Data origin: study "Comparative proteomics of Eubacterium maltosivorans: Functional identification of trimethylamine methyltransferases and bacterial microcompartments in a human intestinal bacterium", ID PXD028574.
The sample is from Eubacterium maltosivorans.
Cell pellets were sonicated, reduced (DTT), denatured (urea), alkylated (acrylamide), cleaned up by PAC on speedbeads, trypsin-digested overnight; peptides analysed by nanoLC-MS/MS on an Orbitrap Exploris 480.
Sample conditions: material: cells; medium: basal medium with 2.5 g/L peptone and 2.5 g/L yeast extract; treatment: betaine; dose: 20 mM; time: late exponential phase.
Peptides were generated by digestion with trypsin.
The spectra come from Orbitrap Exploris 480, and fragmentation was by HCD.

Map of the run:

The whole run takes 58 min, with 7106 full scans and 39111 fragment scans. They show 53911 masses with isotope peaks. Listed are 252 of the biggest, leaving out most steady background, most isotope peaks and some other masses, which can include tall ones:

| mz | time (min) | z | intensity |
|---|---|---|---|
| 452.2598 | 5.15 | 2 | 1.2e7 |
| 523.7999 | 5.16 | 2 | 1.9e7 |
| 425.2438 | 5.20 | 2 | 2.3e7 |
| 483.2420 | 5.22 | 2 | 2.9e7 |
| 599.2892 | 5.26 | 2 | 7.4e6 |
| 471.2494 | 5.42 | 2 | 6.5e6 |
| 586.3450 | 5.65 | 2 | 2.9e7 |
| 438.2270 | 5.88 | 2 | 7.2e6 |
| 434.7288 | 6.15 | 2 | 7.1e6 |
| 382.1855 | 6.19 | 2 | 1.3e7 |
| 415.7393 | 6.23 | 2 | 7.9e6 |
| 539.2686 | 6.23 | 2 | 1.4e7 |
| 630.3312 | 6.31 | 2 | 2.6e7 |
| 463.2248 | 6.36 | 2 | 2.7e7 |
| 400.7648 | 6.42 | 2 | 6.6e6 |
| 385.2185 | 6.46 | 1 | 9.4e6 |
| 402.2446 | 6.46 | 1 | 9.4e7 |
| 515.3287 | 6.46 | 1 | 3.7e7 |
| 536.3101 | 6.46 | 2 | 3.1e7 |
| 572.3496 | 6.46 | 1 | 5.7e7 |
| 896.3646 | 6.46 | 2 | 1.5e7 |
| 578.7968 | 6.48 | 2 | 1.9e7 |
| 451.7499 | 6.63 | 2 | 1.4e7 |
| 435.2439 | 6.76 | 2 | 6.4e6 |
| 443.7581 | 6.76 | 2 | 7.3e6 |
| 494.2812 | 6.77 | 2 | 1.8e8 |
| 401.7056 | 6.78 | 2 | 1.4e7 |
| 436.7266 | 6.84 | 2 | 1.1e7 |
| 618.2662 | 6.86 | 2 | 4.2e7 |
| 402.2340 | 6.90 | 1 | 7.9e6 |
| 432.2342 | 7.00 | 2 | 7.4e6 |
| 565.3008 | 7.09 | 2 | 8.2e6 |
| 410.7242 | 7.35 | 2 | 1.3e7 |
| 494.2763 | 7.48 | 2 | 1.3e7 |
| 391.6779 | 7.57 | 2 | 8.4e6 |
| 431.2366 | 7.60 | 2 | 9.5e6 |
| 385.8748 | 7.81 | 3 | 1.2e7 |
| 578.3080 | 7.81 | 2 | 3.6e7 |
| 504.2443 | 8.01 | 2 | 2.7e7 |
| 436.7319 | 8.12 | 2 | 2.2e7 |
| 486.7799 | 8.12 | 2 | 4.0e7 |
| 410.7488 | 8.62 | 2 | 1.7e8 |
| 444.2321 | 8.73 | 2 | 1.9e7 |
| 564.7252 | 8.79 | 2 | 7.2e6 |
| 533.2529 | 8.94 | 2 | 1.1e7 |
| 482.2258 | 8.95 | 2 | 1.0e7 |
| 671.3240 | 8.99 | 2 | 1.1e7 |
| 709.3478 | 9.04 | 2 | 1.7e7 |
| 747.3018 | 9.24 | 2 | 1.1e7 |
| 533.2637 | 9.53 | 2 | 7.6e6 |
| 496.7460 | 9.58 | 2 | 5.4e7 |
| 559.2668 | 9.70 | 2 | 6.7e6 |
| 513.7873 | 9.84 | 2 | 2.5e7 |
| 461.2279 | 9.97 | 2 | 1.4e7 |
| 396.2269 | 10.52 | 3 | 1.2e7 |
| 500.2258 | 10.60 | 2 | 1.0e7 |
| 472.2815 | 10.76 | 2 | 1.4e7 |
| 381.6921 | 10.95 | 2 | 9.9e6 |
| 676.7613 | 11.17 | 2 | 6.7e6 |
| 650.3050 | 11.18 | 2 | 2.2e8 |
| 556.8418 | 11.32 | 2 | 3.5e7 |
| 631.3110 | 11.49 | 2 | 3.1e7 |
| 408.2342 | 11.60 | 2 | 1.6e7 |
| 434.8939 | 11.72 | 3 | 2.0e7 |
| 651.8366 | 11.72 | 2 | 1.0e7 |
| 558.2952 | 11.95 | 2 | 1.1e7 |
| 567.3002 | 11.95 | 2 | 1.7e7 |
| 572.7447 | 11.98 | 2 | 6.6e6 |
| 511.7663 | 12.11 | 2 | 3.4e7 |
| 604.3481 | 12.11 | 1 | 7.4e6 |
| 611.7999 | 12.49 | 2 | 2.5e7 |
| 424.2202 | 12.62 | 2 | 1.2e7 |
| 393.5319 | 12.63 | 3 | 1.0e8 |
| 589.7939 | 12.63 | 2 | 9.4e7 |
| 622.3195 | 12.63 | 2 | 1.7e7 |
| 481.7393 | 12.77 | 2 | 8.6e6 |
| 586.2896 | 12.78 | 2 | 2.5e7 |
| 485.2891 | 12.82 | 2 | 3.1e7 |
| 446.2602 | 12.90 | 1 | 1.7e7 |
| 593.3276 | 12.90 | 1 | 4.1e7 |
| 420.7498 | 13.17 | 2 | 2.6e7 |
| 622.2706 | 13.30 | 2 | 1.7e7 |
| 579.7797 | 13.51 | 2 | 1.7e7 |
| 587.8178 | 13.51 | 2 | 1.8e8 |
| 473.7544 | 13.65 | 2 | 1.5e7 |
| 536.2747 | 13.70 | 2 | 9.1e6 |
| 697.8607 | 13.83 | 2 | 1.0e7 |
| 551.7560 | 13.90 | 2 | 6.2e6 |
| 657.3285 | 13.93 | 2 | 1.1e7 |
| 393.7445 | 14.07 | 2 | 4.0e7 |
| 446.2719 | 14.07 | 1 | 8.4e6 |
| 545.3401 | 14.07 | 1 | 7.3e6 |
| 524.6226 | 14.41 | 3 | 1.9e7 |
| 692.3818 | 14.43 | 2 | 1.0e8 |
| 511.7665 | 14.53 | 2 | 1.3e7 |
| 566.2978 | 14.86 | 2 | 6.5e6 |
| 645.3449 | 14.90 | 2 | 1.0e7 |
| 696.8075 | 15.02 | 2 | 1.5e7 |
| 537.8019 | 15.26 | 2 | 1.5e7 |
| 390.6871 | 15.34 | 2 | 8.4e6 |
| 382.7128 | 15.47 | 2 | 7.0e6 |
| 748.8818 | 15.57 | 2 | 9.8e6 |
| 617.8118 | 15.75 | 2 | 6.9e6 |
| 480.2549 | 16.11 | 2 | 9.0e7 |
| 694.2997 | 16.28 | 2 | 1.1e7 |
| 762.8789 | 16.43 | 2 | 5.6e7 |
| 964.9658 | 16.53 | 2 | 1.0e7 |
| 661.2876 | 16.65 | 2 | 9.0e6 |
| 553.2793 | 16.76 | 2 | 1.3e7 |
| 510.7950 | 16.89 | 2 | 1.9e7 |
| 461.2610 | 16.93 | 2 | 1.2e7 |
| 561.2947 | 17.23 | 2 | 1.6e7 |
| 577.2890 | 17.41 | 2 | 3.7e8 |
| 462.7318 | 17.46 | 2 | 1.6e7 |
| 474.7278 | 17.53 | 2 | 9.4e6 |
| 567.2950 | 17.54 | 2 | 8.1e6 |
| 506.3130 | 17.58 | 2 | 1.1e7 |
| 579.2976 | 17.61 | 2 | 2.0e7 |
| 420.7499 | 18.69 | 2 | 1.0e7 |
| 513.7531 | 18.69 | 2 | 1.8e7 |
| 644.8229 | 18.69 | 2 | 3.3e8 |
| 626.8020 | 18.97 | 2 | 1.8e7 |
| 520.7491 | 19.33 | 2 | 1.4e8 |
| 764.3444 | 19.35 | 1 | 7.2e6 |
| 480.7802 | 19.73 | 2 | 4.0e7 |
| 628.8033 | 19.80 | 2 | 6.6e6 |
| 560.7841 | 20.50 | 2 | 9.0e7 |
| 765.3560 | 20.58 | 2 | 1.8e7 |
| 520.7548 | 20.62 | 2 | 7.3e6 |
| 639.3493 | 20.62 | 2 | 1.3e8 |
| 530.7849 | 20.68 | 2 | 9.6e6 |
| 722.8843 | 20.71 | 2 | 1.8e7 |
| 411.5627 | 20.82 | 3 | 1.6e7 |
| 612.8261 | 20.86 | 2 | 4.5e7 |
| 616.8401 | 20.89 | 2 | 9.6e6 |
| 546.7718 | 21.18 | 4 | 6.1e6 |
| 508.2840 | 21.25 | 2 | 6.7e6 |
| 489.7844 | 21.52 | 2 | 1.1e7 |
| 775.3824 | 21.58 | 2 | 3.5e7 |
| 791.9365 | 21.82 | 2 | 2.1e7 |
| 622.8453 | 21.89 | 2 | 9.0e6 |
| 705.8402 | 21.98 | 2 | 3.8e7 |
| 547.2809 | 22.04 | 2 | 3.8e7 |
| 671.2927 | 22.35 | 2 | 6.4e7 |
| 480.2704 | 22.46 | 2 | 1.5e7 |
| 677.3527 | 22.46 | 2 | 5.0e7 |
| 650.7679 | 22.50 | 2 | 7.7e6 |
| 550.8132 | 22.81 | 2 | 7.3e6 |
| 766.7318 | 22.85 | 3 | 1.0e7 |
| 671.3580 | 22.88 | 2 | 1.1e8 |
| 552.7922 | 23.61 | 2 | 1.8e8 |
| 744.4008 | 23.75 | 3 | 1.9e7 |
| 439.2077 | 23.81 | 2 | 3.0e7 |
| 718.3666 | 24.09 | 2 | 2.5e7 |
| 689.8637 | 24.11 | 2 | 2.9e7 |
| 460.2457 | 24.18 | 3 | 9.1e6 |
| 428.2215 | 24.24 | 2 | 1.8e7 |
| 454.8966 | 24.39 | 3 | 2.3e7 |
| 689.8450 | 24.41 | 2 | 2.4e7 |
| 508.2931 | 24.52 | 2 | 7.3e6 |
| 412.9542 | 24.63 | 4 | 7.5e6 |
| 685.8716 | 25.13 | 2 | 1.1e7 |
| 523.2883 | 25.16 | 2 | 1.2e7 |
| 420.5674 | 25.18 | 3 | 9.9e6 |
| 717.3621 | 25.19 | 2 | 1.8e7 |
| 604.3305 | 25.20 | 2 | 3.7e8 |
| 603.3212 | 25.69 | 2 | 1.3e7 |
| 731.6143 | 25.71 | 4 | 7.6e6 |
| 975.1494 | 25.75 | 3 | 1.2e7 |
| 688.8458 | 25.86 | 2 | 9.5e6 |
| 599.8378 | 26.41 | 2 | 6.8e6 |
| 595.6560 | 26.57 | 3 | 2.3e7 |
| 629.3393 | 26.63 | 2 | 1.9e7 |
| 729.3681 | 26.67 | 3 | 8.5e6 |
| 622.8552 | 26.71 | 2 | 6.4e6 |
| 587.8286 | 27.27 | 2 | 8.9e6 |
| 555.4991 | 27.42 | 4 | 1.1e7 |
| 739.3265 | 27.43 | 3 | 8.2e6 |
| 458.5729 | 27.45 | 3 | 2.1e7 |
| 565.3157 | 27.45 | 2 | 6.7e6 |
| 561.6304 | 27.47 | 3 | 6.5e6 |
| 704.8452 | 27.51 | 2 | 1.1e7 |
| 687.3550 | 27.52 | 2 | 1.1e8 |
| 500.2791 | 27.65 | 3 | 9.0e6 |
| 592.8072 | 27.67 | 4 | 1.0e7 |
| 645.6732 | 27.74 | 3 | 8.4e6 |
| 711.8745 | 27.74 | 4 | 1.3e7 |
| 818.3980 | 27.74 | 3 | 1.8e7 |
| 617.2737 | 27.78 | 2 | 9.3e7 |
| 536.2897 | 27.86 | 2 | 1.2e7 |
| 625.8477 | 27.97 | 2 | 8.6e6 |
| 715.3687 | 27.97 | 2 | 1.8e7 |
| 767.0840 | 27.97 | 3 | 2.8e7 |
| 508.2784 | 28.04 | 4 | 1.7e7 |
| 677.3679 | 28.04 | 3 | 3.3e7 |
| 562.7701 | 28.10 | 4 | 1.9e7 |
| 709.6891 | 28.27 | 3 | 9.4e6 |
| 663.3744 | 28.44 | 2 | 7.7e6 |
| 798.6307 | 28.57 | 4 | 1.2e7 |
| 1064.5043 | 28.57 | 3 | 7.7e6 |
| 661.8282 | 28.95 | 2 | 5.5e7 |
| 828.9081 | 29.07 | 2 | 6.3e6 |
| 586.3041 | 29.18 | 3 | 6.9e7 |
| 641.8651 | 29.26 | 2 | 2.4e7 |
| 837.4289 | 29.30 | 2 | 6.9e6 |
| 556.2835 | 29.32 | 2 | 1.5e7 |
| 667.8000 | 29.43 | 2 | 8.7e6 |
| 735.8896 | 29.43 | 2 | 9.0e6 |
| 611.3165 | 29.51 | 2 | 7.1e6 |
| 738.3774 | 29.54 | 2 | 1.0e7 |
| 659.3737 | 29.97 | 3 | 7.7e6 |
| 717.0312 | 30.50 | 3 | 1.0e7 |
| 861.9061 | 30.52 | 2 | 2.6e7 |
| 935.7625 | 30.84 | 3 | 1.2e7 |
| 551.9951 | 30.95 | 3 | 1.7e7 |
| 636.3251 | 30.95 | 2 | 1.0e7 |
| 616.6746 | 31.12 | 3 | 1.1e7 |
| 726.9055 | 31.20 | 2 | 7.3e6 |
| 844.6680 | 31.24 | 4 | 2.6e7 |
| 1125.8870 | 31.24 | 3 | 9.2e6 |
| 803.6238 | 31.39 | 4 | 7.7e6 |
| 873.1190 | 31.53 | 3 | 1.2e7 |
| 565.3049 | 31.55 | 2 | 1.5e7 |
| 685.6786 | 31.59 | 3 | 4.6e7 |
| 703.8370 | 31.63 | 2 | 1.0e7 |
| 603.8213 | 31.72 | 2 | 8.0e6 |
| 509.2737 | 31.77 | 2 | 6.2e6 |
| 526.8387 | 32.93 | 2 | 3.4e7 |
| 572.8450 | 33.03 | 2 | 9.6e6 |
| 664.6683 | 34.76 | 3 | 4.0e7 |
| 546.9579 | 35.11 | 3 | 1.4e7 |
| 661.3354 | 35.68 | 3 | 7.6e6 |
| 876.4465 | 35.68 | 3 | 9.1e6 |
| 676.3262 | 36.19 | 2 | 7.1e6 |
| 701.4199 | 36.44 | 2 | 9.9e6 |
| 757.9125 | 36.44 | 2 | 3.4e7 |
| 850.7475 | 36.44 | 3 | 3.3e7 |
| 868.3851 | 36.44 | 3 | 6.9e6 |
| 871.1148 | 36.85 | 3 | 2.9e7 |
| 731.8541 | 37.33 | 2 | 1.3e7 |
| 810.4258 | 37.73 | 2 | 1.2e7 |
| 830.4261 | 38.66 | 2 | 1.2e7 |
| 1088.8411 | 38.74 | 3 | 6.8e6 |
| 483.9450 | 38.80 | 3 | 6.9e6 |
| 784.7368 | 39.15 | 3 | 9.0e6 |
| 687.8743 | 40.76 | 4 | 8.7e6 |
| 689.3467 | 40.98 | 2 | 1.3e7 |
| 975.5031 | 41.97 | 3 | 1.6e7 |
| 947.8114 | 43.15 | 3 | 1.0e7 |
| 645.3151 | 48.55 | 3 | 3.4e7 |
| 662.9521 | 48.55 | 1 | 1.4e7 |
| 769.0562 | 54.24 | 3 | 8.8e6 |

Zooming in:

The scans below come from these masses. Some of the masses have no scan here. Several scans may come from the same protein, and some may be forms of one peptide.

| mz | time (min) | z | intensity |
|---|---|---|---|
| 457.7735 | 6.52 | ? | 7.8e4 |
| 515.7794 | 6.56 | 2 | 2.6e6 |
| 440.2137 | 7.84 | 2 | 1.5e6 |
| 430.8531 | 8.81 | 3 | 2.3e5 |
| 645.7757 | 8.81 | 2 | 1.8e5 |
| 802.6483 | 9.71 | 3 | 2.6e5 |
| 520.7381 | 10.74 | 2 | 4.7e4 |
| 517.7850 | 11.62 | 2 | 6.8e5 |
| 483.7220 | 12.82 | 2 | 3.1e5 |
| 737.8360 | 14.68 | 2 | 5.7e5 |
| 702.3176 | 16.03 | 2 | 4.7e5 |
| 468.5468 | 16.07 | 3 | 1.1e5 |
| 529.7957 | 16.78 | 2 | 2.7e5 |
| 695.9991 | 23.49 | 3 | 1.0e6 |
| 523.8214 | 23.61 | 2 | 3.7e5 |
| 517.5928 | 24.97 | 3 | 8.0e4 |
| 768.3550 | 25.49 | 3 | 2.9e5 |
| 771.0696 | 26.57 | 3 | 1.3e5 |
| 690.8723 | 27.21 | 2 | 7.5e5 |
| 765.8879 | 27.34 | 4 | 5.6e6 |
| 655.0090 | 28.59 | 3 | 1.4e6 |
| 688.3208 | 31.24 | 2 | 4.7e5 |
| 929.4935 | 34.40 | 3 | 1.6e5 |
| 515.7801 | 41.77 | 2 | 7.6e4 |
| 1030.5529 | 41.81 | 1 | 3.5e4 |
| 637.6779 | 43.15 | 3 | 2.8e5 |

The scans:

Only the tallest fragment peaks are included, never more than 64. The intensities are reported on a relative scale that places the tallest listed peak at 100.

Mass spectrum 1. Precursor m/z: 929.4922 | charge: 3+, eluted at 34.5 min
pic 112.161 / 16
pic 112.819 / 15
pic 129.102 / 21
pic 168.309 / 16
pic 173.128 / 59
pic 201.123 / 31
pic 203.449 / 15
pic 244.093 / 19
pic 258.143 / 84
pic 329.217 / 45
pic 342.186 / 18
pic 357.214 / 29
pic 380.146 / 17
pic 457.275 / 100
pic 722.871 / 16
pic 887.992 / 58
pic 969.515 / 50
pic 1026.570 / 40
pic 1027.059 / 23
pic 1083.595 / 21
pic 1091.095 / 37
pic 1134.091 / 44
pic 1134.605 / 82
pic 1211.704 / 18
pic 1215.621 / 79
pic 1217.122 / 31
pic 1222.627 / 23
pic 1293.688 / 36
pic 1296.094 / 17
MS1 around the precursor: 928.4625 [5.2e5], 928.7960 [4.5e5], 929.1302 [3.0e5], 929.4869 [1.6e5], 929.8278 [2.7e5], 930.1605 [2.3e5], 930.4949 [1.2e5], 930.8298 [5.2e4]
Fragment matches: 457.275 [y4]; 1083.595 [y10]; 1211.704 [y11 +K]; 887.992 [y16(2+)]; 969.515 [y17(2+) +Y]; 1134.091 [y20(2+) +SEI]; 1215.621 [y21(2+) +Y]; 1293.688 [y23(2+) +GV]; 201.123 [b2 +SL]; 258.143 [b3 +G]; 357.214 [b4 +V]; 129.102 [y1-H2O]; 173.128 [a2]; 329.217 [a4]; 380.146 [int(YSE)]
Hits:
  SLGVYSEIYPHDITKAELEALPNVK (0.90)

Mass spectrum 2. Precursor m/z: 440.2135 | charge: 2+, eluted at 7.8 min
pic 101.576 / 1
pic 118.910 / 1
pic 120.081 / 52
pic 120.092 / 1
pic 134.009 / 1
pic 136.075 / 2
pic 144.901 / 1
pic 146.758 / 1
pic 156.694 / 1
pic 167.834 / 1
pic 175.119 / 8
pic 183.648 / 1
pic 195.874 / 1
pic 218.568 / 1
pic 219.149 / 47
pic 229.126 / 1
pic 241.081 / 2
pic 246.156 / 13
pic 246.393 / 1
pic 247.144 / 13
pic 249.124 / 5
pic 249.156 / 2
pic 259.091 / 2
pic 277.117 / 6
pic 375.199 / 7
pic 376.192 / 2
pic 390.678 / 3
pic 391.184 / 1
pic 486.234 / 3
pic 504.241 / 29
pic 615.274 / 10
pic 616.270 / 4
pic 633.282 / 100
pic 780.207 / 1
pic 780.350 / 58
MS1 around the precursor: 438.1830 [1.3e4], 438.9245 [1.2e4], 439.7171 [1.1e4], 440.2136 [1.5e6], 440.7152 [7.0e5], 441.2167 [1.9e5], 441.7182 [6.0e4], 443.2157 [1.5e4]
Fragment matches: 175.119 [y1 +R]; 246.156 [y2 +A]; 375.199 [y3 +E]; 504.241 [y4 +E]; 633.282 [y5 +E]; 780.350 [y6 +F]; 390.678 [y6(2+)]; 247.144 [b2 +VF]; 229.126 [y2-NH3]; 486.234 [y4-H2O]; 615.274 [y5-H2O]; 219.149 [a2]; 241.081 [int(EE-H2O)]; 249.124 [int(FE-CO)]; 259.091 [int(EE)]; 277.117 [int(FE)]; 120.081 [Imm-F]
Hits:
  VFEEEAR (0.99)

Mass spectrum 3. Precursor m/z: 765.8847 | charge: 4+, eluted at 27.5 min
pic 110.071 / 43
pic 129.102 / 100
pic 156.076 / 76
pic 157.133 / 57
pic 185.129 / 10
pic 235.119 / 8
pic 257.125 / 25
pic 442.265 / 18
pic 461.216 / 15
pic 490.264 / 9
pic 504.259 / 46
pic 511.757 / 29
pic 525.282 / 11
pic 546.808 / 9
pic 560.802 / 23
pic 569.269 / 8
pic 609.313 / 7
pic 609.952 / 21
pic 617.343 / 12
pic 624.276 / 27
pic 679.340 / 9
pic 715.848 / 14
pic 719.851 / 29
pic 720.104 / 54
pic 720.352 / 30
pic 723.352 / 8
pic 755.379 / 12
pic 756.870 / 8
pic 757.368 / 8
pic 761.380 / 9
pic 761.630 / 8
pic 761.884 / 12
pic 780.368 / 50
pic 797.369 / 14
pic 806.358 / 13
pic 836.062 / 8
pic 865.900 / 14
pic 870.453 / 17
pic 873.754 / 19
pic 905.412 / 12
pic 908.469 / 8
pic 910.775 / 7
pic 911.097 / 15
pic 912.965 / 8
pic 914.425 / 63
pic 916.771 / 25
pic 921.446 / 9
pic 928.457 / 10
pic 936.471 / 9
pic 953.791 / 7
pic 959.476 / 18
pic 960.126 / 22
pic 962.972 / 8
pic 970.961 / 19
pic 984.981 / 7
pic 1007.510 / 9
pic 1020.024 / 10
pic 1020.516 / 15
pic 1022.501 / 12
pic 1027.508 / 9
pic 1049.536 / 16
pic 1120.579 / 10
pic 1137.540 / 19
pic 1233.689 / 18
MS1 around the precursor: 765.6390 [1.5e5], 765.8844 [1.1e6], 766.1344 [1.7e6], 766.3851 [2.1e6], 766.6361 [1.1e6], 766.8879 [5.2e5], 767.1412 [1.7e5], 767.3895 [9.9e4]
Fragment matches: nothing assigned
Hits: unassigned
Part of the spectrum fits: AIKELDEAHILPHGGDQVNNKGVYGFTH/4 at m/z 765.64, with 156.076 [y1]; 185.129 [b2]; 257.125 [y2]; 442.265 [b4]; 461.216 [y4]; 624.276 [y5]; 780.368 [y7]; 870.453 [b8]; 1007.510 [b9]; 1022.501 [y9]; 1233.689 [b11]

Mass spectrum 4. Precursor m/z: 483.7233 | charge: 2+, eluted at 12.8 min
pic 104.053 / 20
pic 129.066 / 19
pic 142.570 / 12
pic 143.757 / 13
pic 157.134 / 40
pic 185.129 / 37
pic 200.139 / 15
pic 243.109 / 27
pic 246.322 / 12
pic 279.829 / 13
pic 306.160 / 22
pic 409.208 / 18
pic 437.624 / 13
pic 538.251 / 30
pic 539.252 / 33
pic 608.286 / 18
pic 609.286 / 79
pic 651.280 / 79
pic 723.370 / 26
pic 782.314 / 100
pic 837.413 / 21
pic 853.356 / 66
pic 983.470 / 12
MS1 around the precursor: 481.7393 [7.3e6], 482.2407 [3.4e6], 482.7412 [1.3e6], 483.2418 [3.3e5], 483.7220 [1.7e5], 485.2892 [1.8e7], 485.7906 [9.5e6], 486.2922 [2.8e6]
Fragment matches: 306.160 [y2 +MR]; 651.280 [y5 +SEE]; 782.314 [y6 +M]; 853.356 [y7 +A]; 185.129 [b2 +LA]; 157.134 [a2]; 104.053 [Imm-M]
Hits:
  LAMSEEMR (0.90)

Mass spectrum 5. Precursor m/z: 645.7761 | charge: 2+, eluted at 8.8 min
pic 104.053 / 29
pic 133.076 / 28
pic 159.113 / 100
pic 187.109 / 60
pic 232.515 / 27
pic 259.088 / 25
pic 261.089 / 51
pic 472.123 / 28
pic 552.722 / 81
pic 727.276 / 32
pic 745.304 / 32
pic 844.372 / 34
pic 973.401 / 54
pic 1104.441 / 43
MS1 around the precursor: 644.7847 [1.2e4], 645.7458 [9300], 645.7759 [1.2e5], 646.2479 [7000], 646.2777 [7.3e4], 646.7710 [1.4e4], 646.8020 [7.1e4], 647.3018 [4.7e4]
Fragment matches: 259.088 [y2 +HC]; 745.304 [y6]; 844.372 [y7 +V]; 973.401 [y8 +E]; 1104.441 [y9 +M]; 552.722 [y9(2+)]; 187.109 [b2 +SV]; 727.276 [y6-H2O]; 159.113 [a2]; 261.089 [int(ME)]; 104.053 [Imm-M]
Hits:
  SVMEVEKNDHC (0.99)

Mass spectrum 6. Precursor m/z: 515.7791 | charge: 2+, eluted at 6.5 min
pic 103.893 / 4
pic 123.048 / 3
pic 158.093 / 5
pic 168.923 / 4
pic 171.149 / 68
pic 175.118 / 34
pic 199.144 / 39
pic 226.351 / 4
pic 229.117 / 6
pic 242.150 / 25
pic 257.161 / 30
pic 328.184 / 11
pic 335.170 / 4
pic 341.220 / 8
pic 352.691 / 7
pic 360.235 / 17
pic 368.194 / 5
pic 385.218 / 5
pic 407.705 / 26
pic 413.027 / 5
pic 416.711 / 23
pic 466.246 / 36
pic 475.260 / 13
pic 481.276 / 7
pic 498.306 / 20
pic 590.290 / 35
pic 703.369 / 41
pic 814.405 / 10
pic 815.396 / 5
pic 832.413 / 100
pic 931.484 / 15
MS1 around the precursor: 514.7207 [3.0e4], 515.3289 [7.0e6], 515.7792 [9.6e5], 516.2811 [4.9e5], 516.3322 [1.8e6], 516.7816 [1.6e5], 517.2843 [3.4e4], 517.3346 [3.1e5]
Fragment matches: 175.118 [y1 +R]; 360.235 [y3 +KG]; 475.260 [y4 +D]; 590.290 [y5 +D]; 703.369 [y6 +I]; 832.413 [y7 +E]; 416.711 [y7(2+)]; 931.484 [y8 +V]; 466.246 [y8(2+)]; 199.144 [b2 +VV]; 328.184 [b3 +E]; 158.093 [y1-NH3]; 814.405 [y7-H2O]; 815.396 [y7-NH3]; 407.705 [y7-H2O(2+)]; 171.149 [a2]; 229.117 [int(VE)]
Hits:
  VVEIDDKGR (0.99)

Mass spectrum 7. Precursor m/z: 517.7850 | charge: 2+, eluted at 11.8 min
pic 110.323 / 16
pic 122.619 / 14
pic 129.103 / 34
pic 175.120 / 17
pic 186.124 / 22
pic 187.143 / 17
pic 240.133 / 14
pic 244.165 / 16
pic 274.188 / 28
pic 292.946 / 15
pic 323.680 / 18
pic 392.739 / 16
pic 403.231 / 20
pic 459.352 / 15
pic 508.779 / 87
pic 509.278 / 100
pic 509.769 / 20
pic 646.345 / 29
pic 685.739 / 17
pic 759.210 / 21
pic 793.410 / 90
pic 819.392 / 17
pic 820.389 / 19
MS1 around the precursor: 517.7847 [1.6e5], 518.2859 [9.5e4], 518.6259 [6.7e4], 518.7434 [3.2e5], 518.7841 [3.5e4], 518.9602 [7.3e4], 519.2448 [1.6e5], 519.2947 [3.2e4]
Fragment matches: 175.120 [y1 +R]; 274.188 [y2 +V]; 403.231 [y3 +E]; 323.680 [y5(2+) +KD]; 508.779 [prec-H2O(2+)]; 509.278 [prec-NH3(2+)]
Hits:
  QLFKDEVR (0.99)

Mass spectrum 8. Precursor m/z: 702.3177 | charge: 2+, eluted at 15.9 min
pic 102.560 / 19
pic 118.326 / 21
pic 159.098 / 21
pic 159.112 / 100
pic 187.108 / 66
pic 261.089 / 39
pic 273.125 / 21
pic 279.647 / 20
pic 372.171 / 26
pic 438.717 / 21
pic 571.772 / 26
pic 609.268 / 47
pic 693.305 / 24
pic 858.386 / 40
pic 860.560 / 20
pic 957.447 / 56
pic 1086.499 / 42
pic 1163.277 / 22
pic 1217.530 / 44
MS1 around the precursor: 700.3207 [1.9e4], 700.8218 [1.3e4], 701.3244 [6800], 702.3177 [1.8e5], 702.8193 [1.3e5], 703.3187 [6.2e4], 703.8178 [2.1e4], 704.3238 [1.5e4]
Against scan 5, this peptide measures about 113.08 Da heavier. Recurring here: scan 5's b2. Moved by the same mass: scan 5's y2 to 372.171 (y3 here), y6 to 858.386 (y7 here), y7 to 957.447 (y8 here), y8 to 1086.499 (y9 here), y9 to 1217.530 (y10 here).
Fragment matches: 372.171 [y3 +HCI]; 858.386 [y7]; 957.447 [y8 +V]; 1086.499 [y9 +E]; 1217.530 [y10 +M]; 609.268 [y10(2+)]; 187.108 [b2 +SV]; 159.112 [a2]; 261.089 [int(ME)]
Hits:
  SVMEVEKNDHCI (0.90)

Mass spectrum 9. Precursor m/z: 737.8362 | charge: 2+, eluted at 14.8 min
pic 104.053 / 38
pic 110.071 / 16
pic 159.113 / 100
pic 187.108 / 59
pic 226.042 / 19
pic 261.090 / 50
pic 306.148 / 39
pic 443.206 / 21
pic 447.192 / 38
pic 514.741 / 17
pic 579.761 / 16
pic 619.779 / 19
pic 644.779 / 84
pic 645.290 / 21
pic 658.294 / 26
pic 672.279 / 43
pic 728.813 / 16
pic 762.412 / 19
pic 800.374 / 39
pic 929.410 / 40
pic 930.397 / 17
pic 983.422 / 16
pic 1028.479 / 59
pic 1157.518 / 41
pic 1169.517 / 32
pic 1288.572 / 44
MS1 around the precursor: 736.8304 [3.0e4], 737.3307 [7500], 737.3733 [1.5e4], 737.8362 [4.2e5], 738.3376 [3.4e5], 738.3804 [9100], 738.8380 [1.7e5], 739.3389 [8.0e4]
Compared with scan 8, this peptide measures about 71.04 Da heavier. Recurring here: that scan's b2. Shifted by that mass: scan 8's y3 to 443.206, y7 to 929.410, y8 to 1028.479, y9 to 1157.518, y10 to 1288.572.
Fragment matches: 306.148 [y2 +C(pam)I]; 443.206 [y3 +H]; 672.279 [y5 +ND]; 800.374 [y6 +K]; 929.410 [y7 +E]; 1028.479 [y8 +V]; 514.741 [y8(2+)]; 1157.518 [y9 +E]; 1288.572 [y10 +M]; 644.779 [y10(2+)]; 187.108 [b2 +SV]; 447.192 [b4 +ME]; 1169.517 [b10]; 159.113 [a2]; 261.090 [int(ME)]; 104.053 [Imm-M]; 110.071 [Imm-H]
Hits:
  SVMEVEKNDHC(pam)I (0.75)

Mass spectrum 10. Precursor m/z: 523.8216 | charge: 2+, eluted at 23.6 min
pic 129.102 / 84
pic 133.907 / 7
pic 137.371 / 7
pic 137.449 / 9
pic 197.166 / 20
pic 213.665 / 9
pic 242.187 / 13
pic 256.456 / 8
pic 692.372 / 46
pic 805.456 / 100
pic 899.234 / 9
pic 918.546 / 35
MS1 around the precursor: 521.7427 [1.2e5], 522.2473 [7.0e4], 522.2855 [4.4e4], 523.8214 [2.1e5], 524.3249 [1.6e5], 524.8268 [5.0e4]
Fragment matches: 692.372 [y6]; 805.456 [y7 +I]; 918.546 [y8 +I]; 242.187 [b2 +KI]
Hits:
  KIIGAEFIR (0.90)

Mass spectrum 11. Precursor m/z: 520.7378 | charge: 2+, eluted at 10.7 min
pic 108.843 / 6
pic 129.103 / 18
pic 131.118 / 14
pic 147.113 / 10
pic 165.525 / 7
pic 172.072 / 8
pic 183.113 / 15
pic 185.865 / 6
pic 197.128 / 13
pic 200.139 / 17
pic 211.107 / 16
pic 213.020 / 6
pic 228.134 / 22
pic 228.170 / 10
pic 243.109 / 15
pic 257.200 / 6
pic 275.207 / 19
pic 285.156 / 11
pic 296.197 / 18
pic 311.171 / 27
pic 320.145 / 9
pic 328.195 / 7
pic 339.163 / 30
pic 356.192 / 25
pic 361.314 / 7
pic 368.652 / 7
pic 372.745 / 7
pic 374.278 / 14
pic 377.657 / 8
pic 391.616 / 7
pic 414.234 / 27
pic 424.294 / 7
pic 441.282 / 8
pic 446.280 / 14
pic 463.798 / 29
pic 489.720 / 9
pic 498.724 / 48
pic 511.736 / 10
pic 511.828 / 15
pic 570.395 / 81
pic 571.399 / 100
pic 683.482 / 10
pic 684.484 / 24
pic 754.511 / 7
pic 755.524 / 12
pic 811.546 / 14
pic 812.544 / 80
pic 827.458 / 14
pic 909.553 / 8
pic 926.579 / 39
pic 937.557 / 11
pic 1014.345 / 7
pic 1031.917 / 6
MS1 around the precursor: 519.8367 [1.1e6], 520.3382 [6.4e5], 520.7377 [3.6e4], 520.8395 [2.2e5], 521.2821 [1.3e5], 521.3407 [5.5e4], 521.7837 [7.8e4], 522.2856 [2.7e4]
Fragment matches: nothing assigned
Hits: no peptide assigned
Part of the spectrum fits: LNGAIPVVKK/2 at m/z 519.84, with 147.113 [y1]; 228.134 [b2]; 275.207 [y2]; 285.156 [b3]; 356.192 [b4]; 374.278 [y3]; 570.395 [y5]; 683.482 [y6]

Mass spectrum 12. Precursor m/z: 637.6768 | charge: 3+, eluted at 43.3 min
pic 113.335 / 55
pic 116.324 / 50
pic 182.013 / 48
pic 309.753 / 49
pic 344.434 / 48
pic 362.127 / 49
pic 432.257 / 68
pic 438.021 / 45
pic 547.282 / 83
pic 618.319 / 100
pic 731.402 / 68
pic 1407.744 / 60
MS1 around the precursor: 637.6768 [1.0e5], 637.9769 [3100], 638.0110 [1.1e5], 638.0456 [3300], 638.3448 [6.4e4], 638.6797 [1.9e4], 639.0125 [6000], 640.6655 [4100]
Fragment matches: 432.257 [y4]; 547.282 [y5 +D]; 618.319 [y6 +A]; 731.402 [y7 +L]
Hits:
  GLVNITPDVEAALADSGIR (0.60)

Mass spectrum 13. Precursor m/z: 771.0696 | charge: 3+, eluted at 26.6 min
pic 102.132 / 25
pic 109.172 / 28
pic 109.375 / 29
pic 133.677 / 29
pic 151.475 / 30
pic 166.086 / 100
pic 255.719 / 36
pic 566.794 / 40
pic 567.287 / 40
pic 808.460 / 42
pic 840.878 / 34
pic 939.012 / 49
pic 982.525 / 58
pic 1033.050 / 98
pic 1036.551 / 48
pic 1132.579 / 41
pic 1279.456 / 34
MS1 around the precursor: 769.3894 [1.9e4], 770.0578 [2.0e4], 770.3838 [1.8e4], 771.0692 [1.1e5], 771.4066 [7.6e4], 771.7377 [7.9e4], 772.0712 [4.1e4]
Fragment matches: 1036.551 [y9]; 808.460 [y15(2+)]; 939.012 [y18(2+) +SSS]; 982.525 [y19(2+) +S]; 1033.050 [y20(2+) +T]
Hits:
  VM(ox)TSSSSPGIALKQEGIGYITR (0.60)

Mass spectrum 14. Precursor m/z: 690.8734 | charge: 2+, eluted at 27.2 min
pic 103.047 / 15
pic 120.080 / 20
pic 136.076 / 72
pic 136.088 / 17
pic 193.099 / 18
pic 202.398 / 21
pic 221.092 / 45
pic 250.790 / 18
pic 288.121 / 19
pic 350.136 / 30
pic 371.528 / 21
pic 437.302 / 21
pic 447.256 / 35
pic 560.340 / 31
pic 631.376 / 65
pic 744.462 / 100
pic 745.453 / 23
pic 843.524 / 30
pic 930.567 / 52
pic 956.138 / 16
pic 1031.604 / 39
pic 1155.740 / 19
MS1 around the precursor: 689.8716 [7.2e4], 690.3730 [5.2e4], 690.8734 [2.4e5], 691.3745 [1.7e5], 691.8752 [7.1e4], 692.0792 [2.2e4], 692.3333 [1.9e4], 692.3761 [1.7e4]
Fragment matches: 447.256 [y5]; 560.340 [y6 +I]; 631.376 [y7 +A]; 744.462 [y8 +L]; 843.524 [y9 +V]; 930.567 [y10 +S]; 1031.604 [y11 +T]; 221.092 [b2 +YG]; 350.136 [b3 +E]; 193.099 [a2]; 288.121 [int(GET)]; 136.076 [Imm-Y]
Hits:
  YGETSVLAIAAASK (0.99)

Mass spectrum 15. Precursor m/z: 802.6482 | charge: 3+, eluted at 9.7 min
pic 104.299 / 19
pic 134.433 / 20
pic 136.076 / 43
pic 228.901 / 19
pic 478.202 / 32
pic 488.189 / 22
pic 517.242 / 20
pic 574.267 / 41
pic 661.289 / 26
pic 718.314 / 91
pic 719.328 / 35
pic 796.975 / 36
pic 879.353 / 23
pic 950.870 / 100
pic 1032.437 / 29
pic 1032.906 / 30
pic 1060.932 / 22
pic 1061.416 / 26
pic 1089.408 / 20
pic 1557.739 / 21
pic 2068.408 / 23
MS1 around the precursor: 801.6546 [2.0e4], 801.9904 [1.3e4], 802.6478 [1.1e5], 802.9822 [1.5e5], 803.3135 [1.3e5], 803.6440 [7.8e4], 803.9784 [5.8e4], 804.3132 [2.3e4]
Fragment matches: nothing assigned
Hits: unassigned

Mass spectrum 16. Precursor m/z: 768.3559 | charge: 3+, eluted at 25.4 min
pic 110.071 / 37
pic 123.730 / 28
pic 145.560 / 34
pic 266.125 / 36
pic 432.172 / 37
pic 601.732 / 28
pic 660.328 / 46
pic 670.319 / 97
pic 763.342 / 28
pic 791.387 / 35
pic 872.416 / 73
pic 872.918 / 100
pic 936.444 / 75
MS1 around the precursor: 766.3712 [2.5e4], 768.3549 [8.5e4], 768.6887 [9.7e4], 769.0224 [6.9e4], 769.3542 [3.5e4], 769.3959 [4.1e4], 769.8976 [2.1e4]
Fragment matches: 660.328 [y12(2+)]; 872.416 [y15(2+) +YNF]; 936.444 [y16(2+) +Q]; 670.319 [y17(3+) +H]; 432.172 [b3 +YMH]; 266.125 [int(HQ)]; 110.071 [Imm-H]; 872.918 [y15(2+) isotope]
Hits:
  YMHQYNFPGYSVGEARPMR (0.60)

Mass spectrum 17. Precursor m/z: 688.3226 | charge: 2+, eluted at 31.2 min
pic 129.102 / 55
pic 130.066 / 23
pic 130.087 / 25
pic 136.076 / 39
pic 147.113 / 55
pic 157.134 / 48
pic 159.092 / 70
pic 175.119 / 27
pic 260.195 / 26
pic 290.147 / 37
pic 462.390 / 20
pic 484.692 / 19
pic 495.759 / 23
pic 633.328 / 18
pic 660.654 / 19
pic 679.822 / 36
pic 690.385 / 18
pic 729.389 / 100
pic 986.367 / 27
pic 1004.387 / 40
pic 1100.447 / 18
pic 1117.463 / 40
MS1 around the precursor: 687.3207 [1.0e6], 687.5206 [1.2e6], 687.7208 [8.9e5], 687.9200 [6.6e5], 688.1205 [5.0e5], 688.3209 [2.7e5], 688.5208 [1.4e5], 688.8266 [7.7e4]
Fragment matches: nothing assigned
Hits: no reliable match

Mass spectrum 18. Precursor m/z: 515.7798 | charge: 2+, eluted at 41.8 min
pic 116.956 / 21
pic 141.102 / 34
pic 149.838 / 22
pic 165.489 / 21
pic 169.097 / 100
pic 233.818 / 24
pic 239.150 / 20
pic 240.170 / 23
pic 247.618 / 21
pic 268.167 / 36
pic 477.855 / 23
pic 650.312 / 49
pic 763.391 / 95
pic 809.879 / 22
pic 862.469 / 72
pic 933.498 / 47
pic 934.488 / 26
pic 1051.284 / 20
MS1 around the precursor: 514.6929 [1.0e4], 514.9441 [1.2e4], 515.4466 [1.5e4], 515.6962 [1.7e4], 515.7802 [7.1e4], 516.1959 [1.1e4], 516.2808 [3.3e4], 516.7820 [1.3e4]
Fragment matches: 650.312 [y5]; 763.391 [y6 +I]; 862.469 [y7 +V]; 933.498 [y8 +A]; 169.097 [b2 +PA]; 268.167 [b3 +V]; 141.102 [a2]; 240.170 [a3]
Hits:
  PAVIVNMMR (0.99)

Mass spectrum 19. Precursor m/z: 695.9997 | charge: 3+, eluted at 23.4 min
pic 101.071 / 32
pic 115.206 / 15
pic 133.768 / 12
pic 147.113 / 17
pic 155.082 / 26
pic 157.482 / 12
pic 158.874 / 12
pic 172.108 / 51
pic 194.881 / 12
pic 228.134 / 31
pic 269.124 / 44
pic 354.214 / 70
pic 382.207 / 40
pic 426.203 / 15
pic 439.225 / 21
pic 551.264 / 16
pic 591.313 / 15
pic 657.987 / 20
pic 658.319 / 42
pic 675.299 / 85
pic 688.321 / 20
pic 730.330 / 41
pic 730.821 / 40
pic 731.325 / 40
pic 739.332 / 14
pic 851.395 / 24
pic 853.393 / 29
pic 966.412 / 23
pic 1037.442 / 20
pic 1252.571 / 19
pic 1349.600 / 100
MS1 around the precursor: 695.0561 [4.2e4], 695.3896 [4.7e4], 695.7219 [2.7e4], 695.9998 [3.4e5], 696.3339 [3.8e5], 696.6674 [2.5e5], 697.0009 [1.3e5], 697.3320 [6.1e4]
Fragment matches: 147.113 [y1 +K]; 551.264 [y4 +MC(pam)V]; 688.321 [y5 +H]; 851.395 [y6 +Y]; 426.203 [y6(2+)]; 966.412 [y7 +D]; 1037.442 [y8 +A]; 1349.600 [y11 +PSQ]; 675.299 [y11(2+)]; 739.332 [y12(2+) +Q]; 657.987 [y18(3+)]; 269.124 [b4]; 382.207 [b5 +L]; 439.225 [b6 +G]; 730.330 [y12-H2O(2+)]; 730.821 [y12-NH3(2+)]; 591.313 [b8-H2O]; 354.214 [a5]; 155.082 [int(GP)]; 228.134 [int(GLG)]; 101.071 [Imm-Q]; 658.319 [y18(3+) isotope]; 731.325 [y12-NH3(2+) isotope]
Hits:
  GGPGLGGIQPSQADYHMC(pam)VK (0.70)

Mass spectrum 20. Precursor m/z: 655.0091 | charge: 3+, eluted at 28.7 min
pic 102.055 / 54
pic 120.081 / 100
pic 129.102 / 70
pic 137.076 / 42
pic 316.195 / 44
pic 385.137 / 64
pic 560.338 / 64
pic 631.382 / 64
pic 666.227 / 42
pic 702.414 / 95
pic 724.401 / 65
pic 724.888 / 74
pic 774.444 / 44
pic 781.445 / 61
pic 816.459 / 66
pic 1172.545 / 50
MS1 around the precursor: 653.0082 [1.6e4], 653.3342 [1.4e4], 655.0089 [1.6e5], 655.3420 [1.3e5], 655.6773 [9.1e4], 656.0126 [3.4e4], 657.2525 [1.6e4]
Fragment matches: 560.338 [y5]; 631.382 [y6 +A]; 316.195 [y6(2+)]; 702.414 [y7 +A]; 724.401 [y13(2+)]; 816.459 [y15(2+) +AI]; 129.102 [y1-H2O]; 385.137 [b4-H2O]; 1172.545 [b10-H2O]; 102.055 [a1]; 120.081 [Imm-F]
Hits:
  ESDAILREEFAAAGLDKK (0.90)

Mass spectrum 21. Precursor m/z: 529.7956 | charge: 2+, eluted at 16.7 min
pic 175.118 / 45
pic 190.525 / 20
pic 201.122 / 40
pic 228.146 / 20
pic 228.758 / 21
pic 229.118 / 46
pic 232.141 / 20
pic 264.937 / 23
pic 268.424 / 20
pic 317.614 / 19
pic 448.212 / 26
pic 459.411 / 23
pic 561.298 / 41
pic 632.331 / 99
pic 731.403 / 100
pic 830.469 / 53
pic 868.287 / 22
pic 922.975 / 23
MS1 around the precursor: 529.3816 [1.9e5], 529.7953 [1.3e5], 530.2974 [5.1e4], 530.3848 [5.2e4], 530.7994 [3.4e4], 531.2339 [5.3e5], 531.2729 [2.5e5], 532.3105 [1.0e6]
Fragment matches: 175.118 [y1 +R]; 232.141 [y2 +G]; 448.212 [y4 +TD]; 561.298 [y5 +I]; 632.331 [y6 +A]; 731.403 [y7 +V]; 830.469 [y8 +V]; 229.118 [b2 +EV]; 201.122 [a2]
Hits:
  EVVVAITDGR (0.99)

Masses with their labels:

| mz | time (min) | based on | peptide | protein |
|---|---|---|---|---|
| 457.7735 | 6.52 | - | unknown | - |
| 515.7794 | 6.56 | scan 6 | VVEIDDKGR | pnp |
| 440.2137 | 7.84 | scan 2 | VFEEEAR | GMP synthase (glutamine-hydrolyzing) (A0A4V1GM36) |
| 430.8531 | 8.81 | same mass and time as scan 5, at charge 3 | SVMEVEKNDHC | 3-methyl-2-oxobutanoate dehydrogenase subunit VorB (A0A4P9CEP2) |
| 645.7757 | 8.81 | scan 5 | SVMEVEKNDHC | 3-methyl-2-oxobutanoate dehydrogenase subunit VorB (A0A4P9CEP2) |
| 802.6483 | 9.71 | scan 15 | unknown | - |
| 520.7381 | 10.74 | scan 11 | unknown | - |
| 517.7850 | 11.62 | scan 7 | QLFKDEVR | GMP synthase (glutamine-hydrolyzing) (A0A4V1GM36) |
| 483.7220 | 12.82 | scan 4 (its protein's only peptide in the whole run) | LAMSEEMR | Alpha-ketoacid dehydrogenase subunit beta (A0A4P9C9H9) (rests on one peptide) |
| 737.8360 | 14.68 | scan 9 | SVMEVEKNDHC(pam)I (uncertain) | 3-methyl-2-oxobutanoate dehydrogenase subunit VorB (A0A4P9CEP2), if the peptide is right |
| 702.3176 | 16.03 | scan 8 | SVMEVEKNDHCI | 3-methyl-2-oxobutanoate dehydrogenase subunit VorB (A0A4P9CEP2) |
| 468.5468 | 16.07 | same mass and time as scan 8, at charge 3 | SVMEVEKNDHCI | 3-methyl-2-oxobutanoate dehydrogenase subunit VorB (A0A4P9CEP2) |
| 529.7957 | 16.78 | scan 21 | EVVVAITDGR | YjbQ family protein (A0A4P9C4S7) |
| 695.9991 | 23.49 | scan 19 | GGPGLGGIQPSQADYHMC(pam)VK (uncertain) | 3-methyl-2-oxobutanoate dehydrogenase subunit VorB (A0A4P9CEP2), if the peptide is right |
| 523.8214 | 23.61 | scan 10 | KIIGAEFIR | GMP synthase (glutamine-hydrolyzing) (A0A4V1GM36) |
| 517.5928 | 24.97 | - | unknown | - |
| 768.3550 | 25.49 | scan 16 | YMHQYNFPGYSVGEARPMR (uncertain) | pnp, if the peptide is right |
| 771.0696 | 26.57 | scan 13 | VM(ox)TSSSSPGIALKQEGIGYITR (uncertain) | 3-methyl-2-oxobutanoate dehydrogenase subunit VorB (A0A4P9CEP2), if the peptide is right |
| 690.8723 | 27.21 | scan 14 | YGETSVLAIAAASK | pnp |
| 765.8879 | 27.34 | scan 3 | unknown | - |
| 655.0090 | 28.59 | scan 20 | ESDAILREEFAAAGLDKK | GMP synthase (glutamine-hydrolyzing) (A0A4V1GM36) |
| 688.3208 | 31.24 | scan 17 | unknown | - |
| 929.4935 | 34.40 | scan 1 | SLGVYSEIYPHDITKAELEALPNVK | GMP synthase (glutamine-hydrolyzing) (A0A4V1GM36) |
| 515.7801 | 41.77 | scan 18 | PAVIVNMMR | 3-methyl-2-oxobutanoate dehydrogenase subunit VorB (A0A4P9CEP2) |
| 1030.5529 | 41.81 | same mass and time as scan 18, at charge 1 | PAVIVNMMR | 3-methyl-2-oxobutanoate dehydrogenase subunit VorB (A0A4P9CEP2) |
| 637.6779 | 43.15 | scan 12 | GLVNITPDVEAALADSGIR (uncertain) | YjbQ family protein (A0A4P9C4S7), if the peptide is right |

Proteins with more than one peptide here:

- Scans 1, 2, 7, 10 and 20: 5 peptides of GMP synthase (glutamine-hydrolyzing) (CPZ25_011430, A0A4V1GM36). These scans cover residues 25-49, 222-237, 288-295 and 336-353 of its 435 residues.
- Scans 5, 8 and 18: 3 peptides of 3-methyl-2-oxobutanoate dehydrogenase subunit VorB (CPZ25_019420, A0A4P9CEP2). These scans cover residues 98-106 and 344-355 of its 355 residues. Scans 9, 13 and 19 may belong here too.
- Scans 6 and 14: 2 peptides of Polyribonucleotide nucleotidyltransferase (pnp, A0A4P9C4Q7). These scans cover residues 32-45 and 672-680 of its 692 residues. Scan 16 may belong here too.